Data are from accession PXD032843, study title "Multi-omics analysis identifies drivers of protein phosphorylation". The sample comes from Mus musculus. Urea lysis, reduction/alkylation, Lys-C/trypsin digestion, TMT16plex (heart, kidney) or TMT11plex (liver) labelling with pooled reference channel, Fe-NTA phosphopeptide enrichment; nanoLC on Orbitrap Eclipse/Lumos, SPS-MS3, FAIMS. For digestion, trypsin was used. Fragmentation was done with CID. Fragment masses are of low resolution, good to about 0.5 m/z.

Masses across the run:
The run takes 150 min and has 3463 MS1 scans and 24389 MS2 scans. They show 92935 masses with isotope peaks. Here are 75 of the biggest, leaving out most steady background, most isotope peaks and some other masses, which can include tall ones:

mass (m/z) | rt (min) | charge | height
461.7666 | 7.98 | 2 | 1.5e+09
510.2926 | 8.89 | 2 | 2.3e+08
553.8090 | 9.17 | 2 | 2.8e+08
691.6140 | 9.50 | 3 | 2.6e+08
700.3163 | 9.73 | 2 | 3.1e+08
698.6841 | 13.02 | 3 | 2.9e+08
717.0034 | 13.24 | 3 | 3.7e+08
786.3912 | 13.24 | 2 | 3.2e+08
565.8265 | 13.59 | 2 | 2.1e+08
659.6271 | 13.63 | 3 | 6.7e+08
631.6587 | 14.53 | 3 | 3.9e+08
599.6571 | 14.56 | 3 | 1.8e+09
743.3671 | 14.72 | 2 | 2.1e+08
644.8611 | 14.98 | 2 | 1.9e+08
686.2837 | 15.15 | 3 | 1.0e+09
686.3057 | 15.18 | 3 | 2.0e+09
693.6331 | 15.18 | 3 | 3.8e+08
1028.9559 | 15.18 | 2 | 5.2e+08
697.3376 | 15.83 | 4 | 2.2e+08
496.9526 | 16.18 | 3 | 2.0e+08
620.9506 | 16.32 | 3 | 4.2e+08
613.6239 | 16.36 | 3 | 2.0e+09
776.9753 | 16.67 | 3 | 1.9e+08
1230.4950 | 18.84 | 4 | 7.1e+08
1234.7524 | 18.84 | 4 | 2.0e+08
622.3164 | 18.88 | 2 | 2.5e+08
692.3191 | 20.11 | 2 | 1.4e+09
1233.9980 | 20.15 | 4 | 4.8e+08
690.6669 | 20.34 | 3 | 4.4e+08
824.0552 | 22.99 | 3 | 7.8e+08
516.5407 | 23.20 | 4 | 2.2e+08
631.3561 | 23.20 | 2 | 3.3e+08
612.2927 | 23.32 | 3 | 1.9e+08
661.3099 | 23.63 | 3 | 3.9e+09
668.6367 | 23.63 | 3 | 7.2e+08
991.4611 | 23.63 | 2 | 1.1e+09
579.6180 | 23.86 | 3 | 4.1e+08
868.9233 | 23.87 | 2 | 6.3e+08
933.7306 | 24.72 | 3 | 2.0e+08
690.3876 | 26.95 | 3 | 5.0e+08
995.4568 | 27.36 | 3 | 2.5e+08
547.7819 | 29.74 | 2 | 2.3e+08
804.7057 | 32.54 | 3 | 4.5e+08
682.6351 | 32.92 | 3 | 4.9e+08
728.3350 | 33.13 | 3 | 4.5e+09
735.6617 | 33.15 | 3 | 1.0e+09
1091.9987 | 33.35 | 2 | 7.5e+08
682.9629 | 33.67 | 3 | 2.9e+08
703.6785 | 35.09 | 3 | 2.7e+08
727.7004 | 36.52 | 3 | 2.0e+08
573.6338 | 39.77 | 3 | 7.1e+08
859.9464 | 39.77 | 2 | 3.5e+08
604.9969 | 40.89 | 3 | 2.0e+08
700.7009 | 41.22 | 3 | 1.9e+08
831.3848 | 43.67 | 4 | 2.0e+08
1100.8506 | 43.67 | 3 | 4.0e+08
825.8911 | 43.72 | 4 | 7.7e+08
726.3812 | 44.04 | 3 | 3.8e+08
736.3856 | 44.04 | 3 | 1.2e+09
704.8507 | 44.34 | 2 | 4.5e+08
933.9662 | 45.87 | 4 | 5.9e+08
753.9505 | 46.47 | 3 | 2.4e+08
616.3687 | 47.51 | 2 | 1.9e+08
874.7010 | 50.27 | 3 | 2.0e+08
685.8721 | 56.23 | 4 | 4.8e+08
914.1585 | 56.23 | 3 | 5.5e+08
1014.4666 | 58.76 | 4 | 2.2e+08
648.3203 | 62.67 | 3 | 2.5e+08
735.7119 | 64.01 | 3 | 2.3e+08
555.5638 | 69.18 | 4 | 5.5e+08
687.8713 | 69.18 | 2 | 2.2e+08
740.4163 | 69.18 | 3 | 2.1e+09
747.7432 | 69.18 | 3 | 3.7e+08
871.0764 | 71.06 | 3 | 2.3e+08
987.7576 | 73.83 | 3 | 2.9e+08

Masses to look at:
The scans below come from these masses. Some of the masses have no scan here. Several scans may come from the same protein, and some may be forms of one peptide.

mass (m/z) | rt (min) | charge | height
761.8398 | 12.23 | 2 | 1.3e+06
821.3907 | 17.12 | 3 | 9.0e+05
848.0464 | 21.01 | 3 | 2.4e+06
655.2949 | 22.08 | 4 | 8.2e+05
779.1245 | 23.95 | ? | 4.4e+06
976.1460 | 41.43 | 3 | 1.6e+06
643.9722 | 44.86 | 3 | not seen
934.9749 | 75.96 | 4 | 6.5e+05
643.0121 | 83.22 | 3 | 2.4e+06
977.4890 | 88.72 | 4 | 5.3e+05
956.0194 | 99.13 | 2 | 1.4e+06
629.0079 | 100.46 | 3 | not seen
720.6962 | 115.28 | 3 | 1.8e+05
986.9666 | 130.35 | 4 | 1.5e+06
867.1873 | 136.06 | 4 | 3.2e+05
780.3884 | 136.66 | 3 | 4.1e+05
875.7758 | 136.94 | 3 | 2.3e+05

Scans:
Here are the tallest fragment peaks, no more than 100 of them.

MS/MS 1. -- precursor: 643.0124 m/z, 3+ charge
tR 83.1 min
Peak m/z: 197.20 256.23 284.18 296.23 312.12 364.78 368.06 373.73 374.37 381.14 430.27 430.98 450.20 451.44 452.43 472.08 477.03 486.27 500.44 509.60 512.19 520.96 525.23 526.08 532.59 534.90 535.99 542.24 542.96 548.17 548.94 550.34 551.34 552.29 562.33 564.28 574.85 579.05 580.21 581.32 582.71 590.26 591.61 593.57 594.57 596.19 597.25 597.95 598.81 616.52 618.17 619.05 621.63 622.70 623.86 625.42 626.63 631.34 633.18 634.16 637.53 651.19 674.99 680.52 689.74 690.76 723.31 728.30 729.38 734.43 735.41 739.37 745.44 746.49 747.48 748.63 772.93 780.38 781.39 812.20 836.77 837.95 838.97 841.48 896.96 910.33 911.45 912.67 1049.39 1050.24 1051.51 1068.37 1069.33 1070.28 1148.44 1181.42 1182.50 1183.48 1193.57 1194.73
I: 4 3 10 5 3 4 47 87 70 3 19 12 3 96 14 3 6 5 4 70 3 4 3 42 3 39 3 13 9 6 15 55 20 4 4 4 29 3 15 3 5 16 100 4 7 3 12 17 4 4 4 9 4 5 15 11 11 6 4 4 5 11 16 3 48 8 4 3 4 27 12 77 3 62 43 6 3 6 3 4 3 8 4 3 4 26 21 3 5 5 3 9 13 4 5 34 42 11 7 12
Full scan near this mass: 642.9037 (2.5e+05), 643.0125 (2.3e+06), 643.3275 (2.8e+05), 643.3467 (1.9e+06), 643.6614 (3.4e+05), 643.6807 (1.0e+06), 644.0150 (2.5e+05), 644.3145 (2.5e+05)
Putative peptide: [TMTpro]-TNSM[Oxidation]S[Phospho]FLPVVK[TMTpro]
How sure: tentative
Could also be: [TMTpro]-TNS[Phospho]M[Oxidation]SFLPVVK[TMTpro] - speculative; [TMTpro]-T[Phospho]NSM[Oxidation]SFLPVVK[TMTpro] - speculative
The fragments leave the site open.
Source protein: Nesprin-2 (Syne2, Q6ZWQ0)
Fragment assignments under the best match:
373.73: y(4)++
430.27: y(5)++
451.44: y(1)
452.43: y(1) 13C
534.90: b(6)++
542.24: b(7)-H3PO4++
550.34: y(2)
551.34: y(2) 13C
590.26: b(3)-NH3
591.61: b(7)++
689.74: b(9)++ or b(10)-H3PO4++
746.49: y(4)
1068.37: b(6)
1181.42: b(7)

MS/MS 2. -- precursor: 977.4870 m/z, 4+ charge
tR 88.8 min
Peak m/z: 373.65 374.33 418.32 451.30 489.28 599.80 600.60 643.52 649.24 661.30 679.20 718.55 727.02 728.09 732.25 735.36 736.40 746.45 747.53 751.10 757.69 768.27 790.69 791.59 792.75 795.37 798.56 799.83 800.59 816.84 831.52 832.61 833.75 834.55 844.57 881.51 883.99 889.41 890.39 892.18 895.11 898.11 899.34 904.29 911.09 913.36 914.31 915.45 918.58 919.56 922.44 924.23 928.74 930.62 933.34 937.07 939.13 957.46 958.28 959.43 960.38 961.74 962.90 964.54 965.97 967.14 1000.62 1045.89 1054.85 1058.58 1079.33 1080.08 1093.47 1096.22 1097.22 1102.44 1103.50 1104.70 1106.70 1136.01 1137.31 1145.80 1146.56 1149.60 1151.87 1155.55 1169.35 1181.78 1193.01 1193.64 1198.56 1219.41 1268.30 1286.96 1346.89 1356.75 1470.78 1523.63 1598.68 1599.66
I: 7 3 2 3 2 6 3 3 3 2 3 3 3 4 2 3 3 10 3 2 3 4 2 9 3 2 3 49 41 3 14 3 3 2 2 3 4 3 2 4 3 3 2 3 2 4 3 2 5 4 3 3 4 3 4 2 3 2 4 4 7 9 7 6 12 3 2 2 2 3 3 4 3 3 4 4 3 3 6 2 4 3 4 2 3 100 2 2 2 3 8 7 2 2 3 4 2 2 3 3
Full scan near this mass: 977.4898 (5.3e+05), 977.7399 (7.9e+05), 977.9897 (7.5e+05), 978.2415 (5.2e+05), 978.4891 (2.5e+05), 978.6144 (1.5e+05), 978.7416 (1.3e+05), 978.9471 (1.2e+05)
Putative peptide: [TMTpro]-LAQTLSC[Carbamidomethyl]DYNQPSPEVVSVAASSPTSS[Phospho]PPTK[TMTpro]
How sure: good
Could also be: [TMTpro]-LAQTLSC[Carbamidomethyl]DYNQPSPEVVSVAASSPTS[Phospho]SPPTK[TMTpro] - speculative
The fragments leave the site open.
Source protein: Nesprin-2 (Syne2, Q6ZWQ0)
Fragment assignments under the best match:
418.32: b(1)
451.30: y(1)
489.28: b(2)
746.45: y(4)
747.53: y(4) 13C
799.83: b(11)++
831.52: b(5)
832.61: b(5) 13C
918.58: b(6)
965.97: y(17)-H3PO4++
1155.55: y(20)++
1193.64: b(8)
1198.56: y(8)
1356.75: b(9)
1470.78: b(10)
1598.68: b(11)
1599.66: b(11) 13C

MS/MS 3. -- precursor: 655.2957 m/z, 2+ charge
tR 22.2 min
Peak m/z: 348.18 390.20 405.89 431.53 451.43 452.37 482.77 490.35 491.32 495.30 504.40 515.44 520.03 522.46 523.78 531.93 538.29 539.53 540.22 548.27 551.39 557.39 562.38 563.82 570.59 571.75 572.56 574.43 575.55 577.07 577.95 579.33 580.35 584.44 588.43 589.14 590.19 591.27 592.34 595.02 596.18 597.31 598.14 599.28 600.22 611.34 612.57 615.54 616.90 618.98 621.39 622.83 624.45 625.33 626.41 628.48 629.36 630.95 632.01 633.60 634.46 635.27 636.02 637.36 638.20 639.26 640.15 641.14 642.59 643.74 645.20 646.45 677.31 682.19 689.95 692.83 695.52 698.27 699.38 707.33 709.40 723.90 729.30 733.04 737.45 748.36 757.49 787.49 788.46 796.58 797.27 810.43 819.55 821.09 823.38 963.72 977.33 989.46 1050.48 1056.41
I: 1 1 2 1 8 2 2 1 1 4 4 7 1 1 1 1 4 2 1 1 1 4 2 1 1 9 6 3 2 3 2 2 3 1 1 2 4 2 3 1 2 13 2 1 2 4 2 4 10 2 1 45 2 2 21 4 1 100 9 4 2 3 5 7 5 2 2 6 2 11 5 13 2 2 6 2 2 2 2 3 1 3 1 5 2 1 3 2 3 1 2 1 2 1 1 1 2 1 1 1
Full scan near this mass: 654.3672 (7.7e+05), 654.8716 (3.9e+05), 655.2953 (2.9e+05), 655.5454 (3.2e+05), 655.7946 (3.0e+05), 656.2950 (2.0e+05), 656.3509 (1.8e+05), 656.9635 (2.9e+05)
Putative peptide: none found

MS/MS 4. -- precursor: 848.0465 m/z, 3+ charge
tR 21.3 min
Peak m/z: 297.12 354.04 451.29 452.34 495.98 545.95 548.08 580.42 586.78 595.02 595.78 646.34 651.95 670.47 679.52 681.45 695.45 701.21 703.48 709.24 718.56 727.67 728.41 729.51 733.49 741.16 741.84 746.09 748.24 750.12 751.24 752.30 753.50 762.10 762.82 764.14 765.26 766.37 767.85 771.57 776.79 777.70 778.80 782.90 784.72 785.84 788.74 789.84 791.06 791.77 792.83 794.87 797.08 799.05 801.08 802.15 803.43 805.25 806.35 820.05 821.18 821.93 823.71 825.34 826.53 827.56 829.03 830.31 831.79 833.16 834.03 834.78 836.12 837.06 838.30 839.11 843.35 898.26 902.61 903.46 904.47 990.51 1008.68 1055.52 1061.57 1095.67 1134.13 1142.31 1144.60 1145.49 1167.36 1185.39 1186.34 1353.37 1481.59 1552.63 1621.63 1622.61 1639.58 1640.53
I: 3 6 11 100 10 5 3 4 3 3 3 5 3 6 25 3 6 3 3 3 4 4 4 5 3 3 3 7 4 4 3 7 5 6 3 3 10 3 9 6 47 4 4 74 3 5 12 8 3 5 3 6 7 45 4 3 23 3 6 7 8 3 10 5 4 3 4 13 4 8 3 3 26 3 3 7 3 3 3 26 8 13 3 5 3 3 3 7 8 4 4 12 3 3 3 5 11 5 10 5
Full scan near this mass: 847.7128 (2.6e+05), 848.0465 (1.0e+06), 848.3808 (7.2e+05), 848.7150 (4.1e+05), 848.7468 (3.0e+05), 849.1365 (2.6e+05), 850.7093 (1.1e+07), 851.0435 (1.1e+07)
Putative peptide: [TMTpro]-SS[Phospho]QDS[Phospho]DTPAQASPPEEK[TMTpro]
How sure: speculative
Could also be: [TMTpro]-SS[Phospho]QDSDT[Phospho]PAQASPPEEK[TMTpro] - speculative; [TMTpro]-S[Phospho]SQDSDT[Phospho]PAQASPPEEK[TMTpro] - speculative; [TMTpro]-S[Phospho]SQDS[Phospho]DTPAQASPPEEK[TMTpro] - speculative
The fragments leave the site open.
Source protein: Rho GTPase-activating protein 27 (Arhgap27, A2AB59)
Fragment assignments under the best match:
451.29: y(1)
452.34: y(5)++
495.98: y(6)++
580.42: y(2)
679.52: y(10)++
767.85: b(11)-H2O++
776.79: b(11)++
806.35: y(4)
821.93: y(13)-H3PO4++
903.46: y(5)
904.47: y(5) 13C
990.51: y(6)
1061.57: y(7)
1167.36: b(7)-H2O
1185.39: b(7)
1186.34: b(7) 13C
1353.37: b(9)
1481.59: b(10)
1552.63: b(11)
1621.63: b(12)-H2O
1639.58: b(12)
1640.53: b(12) 13C

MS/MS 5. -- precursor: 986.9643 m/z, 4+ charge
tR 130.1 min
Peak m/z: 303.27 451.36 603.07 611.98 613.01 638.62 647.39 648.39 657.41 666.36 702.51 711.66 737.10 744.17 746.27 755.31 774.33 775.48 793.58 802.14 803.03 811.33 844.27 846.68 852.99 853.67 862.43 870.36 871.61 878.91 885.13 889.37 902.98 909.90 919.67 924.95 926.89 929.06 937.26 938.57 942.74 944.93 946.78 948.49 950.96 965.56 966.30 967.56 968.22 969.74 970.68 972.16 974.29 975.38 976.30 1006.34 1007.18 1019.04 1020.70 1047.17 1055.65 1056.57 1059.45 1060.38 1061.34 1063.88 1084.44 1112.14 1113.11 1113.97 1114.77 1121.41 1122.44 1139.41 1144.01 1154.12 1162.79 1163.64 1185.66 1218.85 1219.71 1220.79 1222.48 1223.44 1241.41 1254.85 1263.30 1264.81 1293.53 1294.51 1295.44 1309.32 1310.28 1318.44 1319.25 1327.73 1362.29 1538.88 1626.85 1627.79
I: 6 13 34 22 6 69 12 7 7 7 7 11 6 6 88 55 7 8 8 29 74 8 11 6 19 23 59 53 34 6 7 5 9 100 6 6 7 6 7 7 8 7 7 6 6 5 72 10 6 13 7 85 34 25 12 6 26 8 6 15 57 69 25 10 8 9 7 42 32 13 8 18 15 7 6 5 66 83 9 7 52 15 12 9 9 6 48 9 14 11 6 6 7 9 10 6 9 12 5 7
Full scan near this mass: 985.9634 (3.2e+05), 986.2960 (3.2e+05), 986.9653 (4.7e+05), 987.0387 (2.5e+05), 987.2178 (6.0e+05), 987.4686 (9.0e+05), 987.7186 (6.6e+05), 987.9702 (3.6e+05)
Putative peptide: [TMTpro]-YFDDEFTAQSITIT[Phospho]PPDRYDSLDPLELDQR
How sure: tentative
Could also be: [TMTpro]-YFDDEFTAQSITITPPDRY[Phospho]DSLDPLELDQR - speculative; [TMTpro]-YFDDEFTAQSITITPPDRYDS[Phospho]LDPLELDQR - speculative; [TMTpro]-YFDDEFTAQS[Phospho]ITITPPDRYDSLDPLELDQR - speculative
The fragments leave the site open.
Source protein: RAC-beta serine/threonine-protein kinase (Akt2, Q60823)
Fragment assignments under the best match:
303.27: y(2)
647.39: b(8)++
870.36: y(7)
967.56: y(8)-H2O
974.29: b(5)
975.38: b(5) 13C
1055.65: y(17)++
1112.14: y(18)++
1121.41: b(6)
1122.44: b(6) 13C
1162.79: y(19)++
1163.64: b(17)++
1185.66: y(10)
1222.48: b(7)
1223.44: b(7) 13C
1241.41: b(18)++
1293.53: b(8)
1294.51: b(8) 13C
1362.29: y(23)++

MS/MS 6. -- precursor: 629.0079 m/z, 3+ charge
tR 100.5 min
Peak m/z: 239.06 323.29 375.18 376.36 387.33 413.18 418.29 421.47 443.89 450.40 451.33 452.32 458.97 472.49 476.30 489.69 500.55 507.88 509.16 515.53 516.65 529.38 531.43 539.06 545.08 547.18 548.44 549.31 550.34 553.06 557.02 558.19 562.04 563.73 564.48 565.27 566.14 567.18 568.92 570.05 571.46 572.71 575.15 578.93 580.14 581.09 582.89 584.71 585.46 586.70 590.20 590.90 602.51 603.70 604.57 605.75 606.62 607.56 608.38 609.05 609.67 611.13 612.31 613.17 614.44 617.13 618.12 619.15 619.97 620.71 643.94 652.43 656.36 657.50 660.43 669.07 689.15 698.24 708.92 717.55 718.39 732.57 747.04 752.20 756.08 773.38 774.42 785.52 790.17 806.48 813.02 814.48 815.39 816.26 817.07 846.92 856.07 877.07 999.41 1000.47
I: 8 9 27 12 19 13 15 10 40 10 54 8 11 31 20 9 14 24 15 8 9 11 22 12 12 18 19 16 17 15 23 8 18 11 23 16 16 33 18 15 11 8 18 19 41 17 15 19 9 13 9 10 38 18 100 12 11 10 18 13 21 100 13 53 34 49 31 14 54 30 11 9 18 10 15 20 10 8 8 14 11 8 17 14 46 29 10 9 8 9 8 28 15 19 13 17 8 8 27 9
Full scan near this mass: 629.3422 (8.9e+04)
Putative peptide: [TMTpro]-LLQNLLS[Phospho]TS[Phospho]K[TMTpro]
How sure: fair
Could also be: [TMTpro]-LLQNLLST[Phospho]S[Phospho]K[TMTpro] - speculative; [TMTpro]-LLQNLLS[Phospho]T[Phospho]SK[TMTpro] - speculative
The fragments leave the site open.
Source protein: Olfactory receptor (Or12d12, Q920Z0)
Fragment assignments under the best match:
418.29: b(1)
443.89: b(5)++
451.33: y(1)
452.32: y(1) 13C
500.55: b(6)++ or y(5)++
531.43: b(2)
585.46: b(8)-H3PO4++
773.38: b(4)
774.42: b(4) 13C
999.41: y(5)
1000.47: y(5) 13C

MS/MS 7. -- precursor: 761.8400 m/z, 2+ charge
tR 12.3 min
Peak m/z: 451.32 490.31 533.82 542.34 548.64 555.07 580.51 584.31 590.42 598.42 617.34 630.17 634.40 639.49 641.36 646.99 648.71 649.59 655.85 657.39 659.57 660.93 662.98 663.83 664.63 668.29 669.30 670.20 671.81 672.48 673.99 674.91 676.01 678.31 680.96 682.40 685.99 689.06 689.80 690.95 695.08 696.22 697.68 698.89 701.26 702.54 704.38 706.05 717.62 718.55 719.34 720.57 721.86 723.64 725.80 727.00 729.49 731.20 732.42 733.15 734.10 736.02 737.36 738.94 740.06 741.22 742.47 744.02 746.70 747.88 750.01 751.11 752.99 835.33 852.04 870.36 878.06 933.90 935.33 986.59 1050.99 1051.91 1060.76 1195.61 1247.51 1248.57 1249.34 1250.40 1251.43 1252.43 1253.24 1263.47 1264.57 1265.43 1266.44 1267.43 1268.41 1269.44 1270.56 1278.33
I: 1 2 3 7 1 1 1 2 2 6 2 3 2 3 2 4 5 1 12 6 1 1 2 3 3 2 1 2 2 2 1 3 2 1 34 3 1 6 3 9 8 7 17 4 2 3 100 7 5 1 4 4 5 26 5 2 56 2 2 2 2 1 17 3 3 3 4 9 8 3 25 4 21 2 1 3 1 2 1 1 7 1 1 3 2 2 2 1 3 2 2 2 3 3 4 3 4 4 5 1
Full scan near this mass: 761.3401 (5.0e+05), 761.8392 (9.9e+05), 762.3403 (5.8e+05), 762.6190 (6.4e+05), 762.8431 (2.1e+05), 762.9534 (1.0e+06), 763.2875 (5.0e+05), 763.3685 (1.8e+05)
Putative peptide: not identified

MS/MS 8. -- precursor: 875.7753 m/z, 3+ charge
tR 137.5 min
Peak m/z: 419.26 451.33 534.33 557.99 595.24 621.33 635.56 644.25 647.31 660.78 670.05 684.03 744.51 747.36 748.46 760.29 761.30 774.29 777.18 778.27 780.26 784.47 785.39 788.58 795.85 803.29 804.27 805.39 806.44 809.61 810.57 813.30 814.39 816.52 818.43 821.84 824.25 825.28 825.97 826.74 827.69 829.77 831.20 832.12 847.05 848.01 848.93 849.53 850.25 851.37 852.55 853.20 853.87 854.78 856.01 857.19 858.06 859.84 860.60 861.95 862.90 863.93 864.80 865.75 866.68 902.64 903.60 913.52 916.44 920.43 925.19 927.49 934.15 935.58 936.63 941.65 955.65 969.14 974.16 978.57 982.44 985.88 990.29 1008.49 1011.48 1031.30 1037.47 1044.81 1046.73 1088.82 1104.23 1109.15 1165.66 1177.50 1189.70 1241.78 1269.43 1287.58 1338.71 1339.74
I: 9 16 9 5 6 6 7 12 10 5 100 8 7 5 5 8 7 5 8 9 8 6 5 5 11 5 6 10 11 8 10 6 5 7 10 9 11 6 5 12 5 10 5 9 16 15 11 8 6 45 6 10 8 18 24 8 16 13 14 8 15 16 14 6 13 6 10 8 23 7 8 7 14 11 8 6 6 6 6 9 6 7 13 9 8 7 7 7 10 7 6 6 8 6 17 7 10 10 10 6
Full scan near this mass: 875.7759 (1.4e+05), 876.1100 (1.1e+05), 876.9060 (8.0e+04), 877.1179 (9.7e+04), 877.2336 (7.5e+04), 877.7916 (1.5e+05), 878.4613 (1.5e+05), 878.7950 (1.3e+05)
Putative peptide: [TMTpro]-LSQTDEGAT[Phospho]PPIEAALLDFPR
How sure: fair
Could also be: [TMTpro]-LS[Phospho]QTDEGATPPIEAALLDFPR - speculative; [TMTpro]-LSQT[Phospho]DEGATPPIEAALLDFPR - speculative
The fragments leave the site open.
Source protein: Nesprin-2 (Syne2, Q6ZWQ0)
Fragment assignments under the best match:
419.26: y(3)
534.33: y(4)
621.33: y(11)++
647.31: y(5)
670.05: y(12)++
795.85: y(14)++
849.53: b(5)
862.90: b(13)++
902.64: y(8)
978.57: b(6)
990.29: b(16)++
1046.73: b(17)++
1189.70: b(9)-H3PO4
1241.78: y(11)
1287.58: b(9)
1338.71: y(12)
1339.74: y(12) 13C

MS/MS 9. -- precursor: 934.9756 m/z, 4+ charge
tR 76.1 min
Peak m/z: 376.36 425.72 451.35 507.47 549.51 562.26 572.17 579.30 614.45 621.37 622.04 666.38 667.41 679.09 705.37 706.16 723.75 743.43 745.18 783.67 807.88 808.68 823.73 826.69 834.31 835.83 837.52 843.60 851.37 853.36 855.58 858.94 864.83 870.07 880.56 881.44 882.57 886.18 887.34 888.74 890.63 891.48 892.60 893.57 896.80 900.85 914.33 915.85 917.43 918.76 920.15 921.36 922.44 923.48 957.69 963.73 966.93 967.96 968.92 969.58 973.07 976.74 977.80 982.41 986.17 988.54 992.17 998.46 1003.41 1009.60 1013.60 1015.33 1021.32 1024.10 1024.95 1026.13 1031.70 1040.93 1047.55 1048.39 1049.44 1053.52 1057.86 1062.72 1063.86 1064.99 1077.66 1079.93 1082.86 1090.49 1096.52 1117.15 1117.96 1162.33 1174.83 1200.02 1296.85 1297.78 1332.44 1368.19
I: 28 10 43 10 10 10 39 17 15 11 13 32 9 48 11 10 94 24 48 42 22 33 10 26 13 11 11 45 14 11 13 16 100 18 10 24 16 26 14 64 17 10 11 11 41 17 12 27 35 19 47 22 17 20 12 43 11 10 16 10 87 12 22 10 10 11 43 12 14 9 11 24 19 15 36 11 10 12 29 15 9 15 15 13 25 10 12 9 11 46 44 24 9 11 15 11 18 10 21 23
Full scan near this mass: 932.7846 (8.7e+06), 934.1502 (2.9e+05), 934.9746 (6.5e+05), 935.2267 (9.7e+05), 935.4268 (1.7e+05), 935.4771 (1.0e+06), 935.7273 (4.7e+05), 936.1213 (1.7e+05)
Putative peptide: [TMTpro]-LPVHVYEVDEEADK[TMTpro]DEDAAS[Phospho]LGSQK[TMTpro]
How sure: firm
Source protein: Dedicator of cytokinesis protein 9 (Dock9, Q8BIK4)
Fragment assignments:
376.36: b(4)++
451.35: y(1)
507.47: b(6)++
572.17: b(7)++
579.30: y(2)
614.45: b(3)
621.37: b(8)++
666.38: y(3)
667.41: y(3) 13C
679.09: b(9)++
723.75: y(4)
743.43: b(10)++
745.18: b(14)+++
783.67: b(15)+++
843.60: b(12)++
864.83: b(17)+++
888.74: b(18)+++
920.15: y(12)-H3PO4++
973.07: b(21)-H3PO4+++
992.17: b(22)-H3PO4+++
1003.41: y(6)
1013.60: b(6)
1024.95: b(22)+++
1047.55: y(8)-H3PO4
1048.39: y(8)-H3PO4 13C
1096.52: b(24)+++
1117.15: b(14)++
1174.83: b(15)++
1296.85: b(17)++
1332.44: b(18)++

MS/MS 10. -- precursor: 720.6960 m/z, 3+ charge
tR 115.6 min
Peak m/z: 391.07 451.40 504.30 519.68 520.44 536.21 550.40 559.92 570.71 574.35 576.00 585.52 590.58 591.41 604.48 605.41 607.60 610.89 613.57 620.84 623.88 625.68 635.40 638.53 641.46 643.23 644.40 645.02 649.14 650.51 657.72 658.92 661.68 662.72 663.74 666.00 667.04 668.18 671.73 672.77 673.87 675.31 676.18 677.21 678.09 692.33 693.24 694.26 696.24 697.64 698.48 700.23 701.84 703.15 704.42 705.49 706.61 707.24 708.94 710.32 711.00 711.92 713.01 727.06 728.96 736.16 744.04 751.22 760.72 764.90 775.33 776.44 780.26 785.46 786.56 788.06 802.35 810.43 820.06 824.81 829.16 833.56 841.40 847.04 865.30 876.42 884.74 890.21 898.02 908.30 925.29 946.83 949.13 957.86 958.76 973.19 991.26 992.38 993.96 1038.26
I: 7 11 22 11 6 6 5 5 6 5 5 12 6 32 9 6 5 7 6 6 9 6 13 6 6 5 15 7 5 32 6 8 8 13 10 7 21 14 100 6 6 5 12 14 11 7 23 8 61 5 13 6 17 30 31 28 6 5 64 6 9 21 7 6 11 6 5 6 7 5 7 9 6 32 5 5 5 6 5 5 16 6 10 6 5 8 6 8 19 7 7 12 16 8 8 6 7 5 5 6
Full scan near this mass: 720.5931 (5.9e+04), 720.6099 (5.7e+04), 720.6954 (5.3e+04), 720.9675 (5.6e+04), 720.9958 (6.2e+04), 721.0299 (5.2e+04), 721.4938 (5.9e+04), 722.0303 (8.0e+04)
Putative peptide: [TMTpro]-SIS[Phospho]PSSLLDTAISEEAR
How sure: fair
Could also be: [TMTpro]-SISPSS[Phospho]LLDTAISEEAR - speculative; [TMTpro]-SISPS[Phospho]SLLDTAISEEAR - speculative
The fragments leave the site open.
Source protein: Serine/threonine-protein kinase SIK1 (Sik1, Q60670)
Fragment assignments under the best match:
504.30: y(4)
585.52: b(8)++
591.41: y(5)
696.24: y(13)++
704.42: y(6)
728.96: b(11)++
785.46: b(12)++
829.16: b(13)++
949.13: b(15)-H2O++

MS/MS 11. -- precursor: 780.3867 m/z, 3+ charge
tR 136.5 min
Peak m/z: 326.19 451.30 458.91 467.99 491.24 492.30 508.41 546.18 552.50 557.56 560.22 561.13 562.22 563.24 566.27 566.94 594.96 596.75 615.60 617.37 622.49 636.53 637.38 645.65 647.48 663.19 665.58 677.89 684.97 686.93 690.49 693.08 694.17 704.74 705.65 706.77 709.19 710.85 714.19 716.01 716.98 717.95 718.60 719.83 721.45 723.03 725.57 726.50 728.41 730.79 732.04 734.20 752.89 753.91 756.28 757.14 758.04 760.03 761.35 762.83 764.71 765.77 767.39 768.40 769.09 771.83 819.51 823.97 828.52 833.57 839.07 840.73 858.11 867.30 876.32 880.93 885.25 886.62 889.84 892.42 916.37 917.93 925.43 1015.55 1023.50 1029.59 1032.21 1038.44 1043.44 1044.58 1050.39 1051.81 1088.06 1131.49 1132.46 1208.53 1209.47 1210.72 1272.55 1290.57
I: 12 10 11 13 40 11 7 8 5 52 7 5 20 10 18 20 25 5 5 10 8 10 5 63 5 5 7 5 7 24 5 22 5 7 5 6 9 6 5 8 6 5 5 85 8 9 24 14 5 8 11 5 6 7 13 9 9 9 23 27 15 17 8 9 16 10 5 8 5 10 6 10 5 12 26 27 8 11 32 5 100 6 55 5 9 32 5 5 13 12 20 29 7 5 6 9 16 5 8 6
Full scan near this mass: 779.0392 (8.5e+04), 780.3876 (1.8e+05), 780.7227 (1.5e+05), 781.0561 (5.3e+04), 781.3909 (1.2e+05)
Putative peptide: [TMTpro]-QLAFS[Phospho]TVGTPDYIAPEVF
How sure: fair
Could also be: [TMTpro]-QLAFST[Phospho]VGTPDYIAPEVF - speculative
The fragments leave the site open.
Source protein: Serine/threonine-protein kinase 38 (Stk38, Q91VJ4), if the peptide is right
Fragment assignments under the best match:
491.24: y(4)
492.30: y(4) 13C
546.18: b(2)
562.22: y(5)
563.24: y(5) 13C
617.37: b(3)
636.53: b(9)-H2O++
645.65: b(9)++
823.97: b(12)-H2O++
840.73: b(13)-H3PO4++
889.84: b(13)++
925.43: b(14)++
1050.39: y(9)
1131.49: b(7)
1208.53: y(11)

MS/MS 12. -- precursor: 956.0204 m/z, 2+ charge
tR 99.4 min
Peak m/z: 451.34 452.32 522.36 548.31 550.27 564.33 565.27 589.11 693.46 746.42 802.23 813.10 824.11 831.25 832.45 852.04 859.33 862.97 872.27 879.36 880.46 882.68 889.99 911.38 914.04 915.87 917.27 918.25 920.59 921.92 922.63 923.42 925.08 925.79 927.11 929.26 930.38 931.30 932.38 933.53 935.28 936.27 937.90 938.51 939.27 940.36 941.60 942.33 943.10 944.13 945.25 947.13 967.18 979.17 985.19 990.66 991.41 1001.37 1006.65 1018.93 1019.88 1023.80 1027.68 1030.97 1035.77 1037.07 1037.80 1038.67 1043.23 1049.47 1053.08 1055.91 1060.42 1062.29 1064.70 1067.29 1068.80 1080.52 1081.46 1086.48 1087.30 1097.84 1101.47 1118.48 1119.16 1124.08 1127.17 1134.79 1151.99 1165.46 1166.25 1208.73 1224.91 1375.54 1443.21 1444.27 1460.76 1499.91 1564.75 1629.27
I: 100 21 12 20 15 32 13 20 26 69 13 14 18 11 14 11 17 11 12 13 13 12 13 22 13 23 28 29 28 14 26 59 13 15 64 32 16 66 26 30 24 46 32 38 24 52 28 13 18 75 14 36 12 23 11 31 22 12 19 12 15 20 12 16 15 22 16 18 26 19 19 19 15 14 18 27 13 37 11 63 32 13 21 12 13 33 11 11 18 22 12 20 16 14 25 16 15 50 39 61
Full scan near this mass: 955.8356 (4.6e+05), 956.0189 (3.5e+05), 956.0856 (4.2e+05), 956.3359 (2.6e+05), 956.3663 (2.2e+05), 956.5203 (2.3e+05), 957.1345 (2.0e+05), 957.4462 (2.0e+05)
Putative peptide: [TMTpro]-TNS[Phospho]MSFLPVVK[TMTpro]
How sure: fair
Could also be: [TMTpro]-T[Phospho]NSMSFLPVVK[TMTpro] - speculative; [TMTpro]-TNSMS[Phospho]FLPVVK[TMTpro] - speculative
The fragments leave the site open.
Source protein: Nesprin-2 (Syne2, Q6ZWQ0)
Fragment assignments under the best match:
451.34: y(1)
452.32: y(1) 13C
550.27: y(2)
746.42: y(4)
947.13: parent-H2O++
1006.65: y(6)
1165.46: b(7)
1224.91: y(8)
1460.76: b(10)

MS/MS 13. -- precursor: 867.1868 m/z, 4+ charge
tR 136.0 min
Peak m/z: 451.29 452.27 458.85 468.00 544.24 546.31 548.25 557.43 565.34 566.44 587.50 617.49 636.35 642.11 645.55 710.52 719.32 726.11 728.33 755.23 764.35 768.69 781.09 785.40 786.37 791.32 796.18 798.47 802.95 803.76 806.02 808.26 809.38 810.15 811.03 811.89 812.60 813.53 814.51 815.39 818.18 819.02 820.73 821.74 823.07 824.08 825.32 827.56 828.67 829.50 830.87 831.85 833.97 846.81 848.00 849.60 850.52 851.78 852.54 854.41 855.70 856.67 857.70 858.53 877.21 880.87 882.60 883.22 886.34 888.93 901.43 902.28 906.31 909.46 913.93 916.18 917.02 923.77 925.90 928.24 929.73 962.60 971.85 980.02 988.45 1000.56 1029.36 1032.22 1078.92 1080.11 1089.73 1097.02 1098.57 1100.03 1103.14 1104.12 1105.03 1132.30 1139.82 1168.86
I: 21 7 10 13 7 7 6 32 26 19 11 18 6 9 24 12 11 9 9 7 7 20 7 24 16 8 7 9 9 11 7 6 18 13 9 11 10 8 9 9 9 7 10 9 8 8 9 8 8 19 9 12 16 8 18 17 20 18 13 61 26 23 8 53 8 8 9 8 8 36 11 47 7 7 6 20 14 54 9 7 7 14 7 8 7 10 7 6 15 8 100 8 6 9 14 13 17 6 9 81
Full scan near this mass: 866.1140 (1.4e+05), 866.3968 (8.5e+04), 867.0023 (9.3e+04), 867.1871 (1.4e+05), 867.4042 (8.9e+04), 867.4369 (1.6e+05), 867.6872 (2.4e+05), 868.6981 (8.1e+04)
Putative peptide: [TMTpro]-QLAFS[Phospho]TVGTPDYIAPEVFMQTGYNK[TMTpro]
How sure: speculative
Could also be: [TMTpro]-QLAFSTVGT[Phospho]PDYIAPEVFMQTGYNK[TMTpro] - speculative; [TMTpro]-QLAFST[Phospho]VGTPDYIAPEVFMQTGYNK[TMTpro] - speculative; [TMTpro]-QLAFSTVGTPDY[Phospho]IAPEVFMQTGYNK[TMTpro] - speculative
The fragments leave the site open.
Source protein: Serine/threonine-protein kinase 38 (Stk38, Q91VJ4)
Fragment assignments under the best match:
451.29: y(1)
452.27: y(1) 13C
546.31: b(2)
565.34: y(2)
617.49: b(3)
728.33: y(3)
764.35: b(4)
785.40: y(4)
786.37: y(4) 13C
886.34: y(5)
901.43: y(13)++
1139.82: y(17)++

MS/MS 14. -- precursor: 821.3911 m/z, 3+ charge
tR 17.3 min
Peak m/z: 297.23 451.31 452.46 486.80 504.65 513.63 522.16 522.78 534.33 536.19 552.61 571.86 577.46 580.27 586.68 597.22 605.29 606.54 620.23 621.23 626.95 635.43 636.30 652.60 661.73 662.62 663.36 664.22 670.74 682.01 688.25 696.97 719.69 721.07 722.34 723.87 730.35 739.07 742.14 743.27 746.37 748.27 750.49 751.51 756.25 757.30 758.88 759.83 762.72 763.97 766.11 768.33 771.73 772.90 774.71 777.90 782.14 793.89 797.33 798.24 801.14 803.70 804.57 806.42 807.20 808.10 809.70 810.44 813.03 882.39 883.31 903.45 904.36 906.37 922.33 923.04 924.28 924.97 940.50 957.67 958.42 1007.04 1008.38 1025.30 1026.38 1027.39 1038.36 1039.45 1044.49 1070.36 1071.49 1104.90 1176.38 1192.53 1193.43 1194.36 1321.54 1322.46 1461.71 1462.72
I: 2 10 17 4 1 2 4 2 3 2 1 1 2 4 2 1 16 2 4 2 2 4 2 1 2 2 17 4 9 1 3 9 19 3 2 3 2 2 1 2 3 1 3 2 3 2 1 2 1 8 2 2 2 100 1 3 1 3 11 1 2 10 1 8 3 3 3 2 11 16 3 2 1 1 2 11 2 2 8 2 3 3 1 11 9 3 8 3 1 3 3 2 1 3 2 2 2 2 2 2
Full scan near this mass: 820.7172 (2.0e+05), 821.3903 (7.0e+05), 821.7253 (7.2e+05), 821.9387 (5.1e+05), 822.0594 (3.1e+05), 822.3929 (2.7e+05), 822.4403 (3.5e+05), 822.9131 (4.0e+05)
Putative peptide: [TMTpro]-SSQDSDTPAQAS[Phospho]PPEEK[TMTpro]
How sure: firm
Source protein: Rho GTPase-activating protein 27 (Arhgap27, A2AB59)
Fragment assignments:
451.31: y(1)
452.46: y(5)++
486.80: y(6)-H3PO4++
522.16: y(7)-H3PO4++
580.27: y(2)
635.43: y(8)++
670.74: y(9)++
696.97: b(11)++
719.69: y(10)++
721.07: y(11)-H3PO4++
722.34: b(4)
806.42: y(4)
1025.30: b(7)
1070.36: y(6)

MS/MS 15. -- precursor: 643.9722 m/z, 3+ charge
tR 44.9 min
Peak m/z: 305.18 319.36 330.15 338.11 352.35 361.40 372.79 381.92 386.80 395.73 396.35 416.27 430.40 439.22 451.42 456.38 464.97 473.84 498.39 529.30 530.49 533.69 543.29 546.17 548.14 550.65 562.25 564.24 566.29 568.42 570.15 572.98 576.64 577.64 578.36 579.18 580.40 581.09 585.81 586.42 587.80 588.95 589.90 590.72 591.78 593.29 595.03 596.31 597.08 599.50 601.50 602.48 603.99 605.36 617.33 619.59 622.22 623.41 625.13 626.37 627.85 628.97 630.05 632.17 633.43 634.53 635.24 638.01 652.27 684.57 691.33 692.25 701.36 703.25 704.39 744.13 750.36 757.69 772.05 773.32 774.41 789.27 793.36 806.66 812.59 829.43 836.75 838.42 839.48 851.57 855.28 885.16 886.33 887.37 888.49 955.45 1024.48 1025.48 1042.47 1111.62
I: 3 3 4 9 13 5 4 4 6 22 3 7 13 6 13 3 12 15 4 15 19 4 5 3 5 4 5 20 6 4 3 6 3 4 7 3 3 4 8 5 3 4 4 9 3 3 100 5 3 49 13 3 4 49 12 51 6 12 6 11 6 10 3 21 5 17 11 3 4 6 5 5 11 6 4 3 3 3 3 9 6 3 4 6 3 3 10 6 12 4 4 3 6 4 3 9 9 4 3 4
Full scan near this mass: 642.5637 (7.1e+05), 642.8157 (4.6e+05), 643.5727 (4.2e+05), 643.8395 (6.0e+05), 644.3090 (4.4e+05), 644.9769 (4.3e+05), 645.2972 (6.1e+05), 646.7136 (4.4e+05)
Putative peptide: [TMTpro]-C[Carbamidomethyl]THSSS[Phospho]IEDLALGR
How sure: fair
Could also be: [TMTpro]-C[Carbamidomethyl]THSS[Phospho]SIEDLALGR - speculative
The fragments leave the site open.
Source protein: Glycoprotein-N-acetylgalactosamine 3-beta-galactosyltransferase 1 (C1galt1, Q9JJ06)
Fragment assignments under the best match:
352.35: b(3)++
395.73: b(4)++
416.27: y(4)
464.97: b(1)
473.84: b(6)-H3PO4++
529.30: y(5)
530.49: b(7)-H3PO4++
566.29: b(2)
595.03: b(8)-H3PO4++
605.36: y(11)-H2O++
626.37: y(6)-H2O
652.27: b(9)-H3PO4++
701.36: b(9)++
703.25: b(3)
773.32: y(7)
774.41: y(7) 13C
829.43: b(13)-H3PO4++
886.33: y(8)
955.45: y(9)-H3PO4
1042.47: y(10)-H3PO4

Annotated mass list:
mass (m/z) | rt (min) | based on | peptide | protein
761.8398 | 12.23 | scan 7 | unassigned | -
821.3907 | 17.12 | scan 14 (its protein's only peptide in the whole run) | [TMTpro]-SSQDSDTPAQAS[Phospho]PPEEK[TMTpro] | Arhgap27 (rests on one peptide)
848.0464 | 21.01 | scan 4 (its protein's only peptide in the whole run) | [TMTpro]-SS[Phospho]QDS[Phospho]DTPAQASPPEEK[TMTpro] (site uncertain) | Arhgap27 (rests on one peptide)
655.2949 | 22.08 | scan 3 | unassigned | -
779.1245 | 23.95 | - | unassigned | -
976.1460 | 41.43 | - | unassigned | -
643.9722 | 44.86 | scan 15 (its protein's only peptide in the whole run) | [TMTpro]-C[Carbamidomethyl]THSSS[Phospho]IEDLALGR (site uncertain) | C1galt1 (rests on one peptide)
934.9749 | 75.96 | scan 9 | [TMTpro]-LPVHVYEVDEEADK[TMTpro]DEDAAS[Phospho]LGSQK[TMTpro] | Dock9
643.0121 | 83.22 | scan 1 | [TMTpro]-TNSM[Oxidation]S[Phospho]FLPVVK[TMTpro] (site uncertain) | Syne2
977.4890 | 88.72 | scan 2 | [TMTpro]-LAQTLSC[Carbamidomethyl]DYNQPSPEVVSVAASSPTSS[Phospho]PPTK[TMTpro] (site uncertain) | Syne2
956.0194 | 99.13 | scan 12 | [TMTpro]-TNS[Phospho]MSFLPVVK[TMTpro] (site uncertain) | Syne2
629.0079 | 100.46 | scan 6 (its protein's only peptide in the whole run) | [TMTpro]-LLQNLLS[Phospho]TS[Phospho]K[TMTpro] (site uncertain) | Or12d12 (rests on one peptide)
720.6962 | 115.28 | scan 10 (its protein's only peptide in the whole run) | [TMTpro]-SIS[Phospho]PSSLLDTAISEEAR (site uncertain) | Sik1 (rests on one peptide)
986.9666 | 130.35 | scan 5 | [TMTpro]-YFDDEFTAQSITIT[Phospho]PPDRYDSLDPLELDQR (site uncertain) | Akt2
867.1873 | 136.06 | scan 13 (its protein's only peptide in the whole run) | [TMTpro]-QLAFS[Phospho]TVGTPDYIAPEVFMQTGYNK[TMTpro] (site uncertain) | Stk38 (rests on one peptide)
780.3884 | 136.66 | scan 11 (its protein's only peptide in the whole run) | [TMTpro]-QLAFS[Phospho]TVGTPDYIAPEVF (uncertain) | Stk38, if the peptide is right (rests on one peptide)
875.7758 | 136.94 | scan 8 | [TMTpro]-LSQTDEGAT[Phospho]PPIEAALLDFPR (site uncertain) | Syne2

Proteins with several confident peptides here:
- Scans 1, 2, 8 and 12: 3 peptides of Nesprin-2 (Syne2, Q6ZWQ0). These scans cover residues 140-170, 4094-4104 and 4187-4207 of its 6874 residues.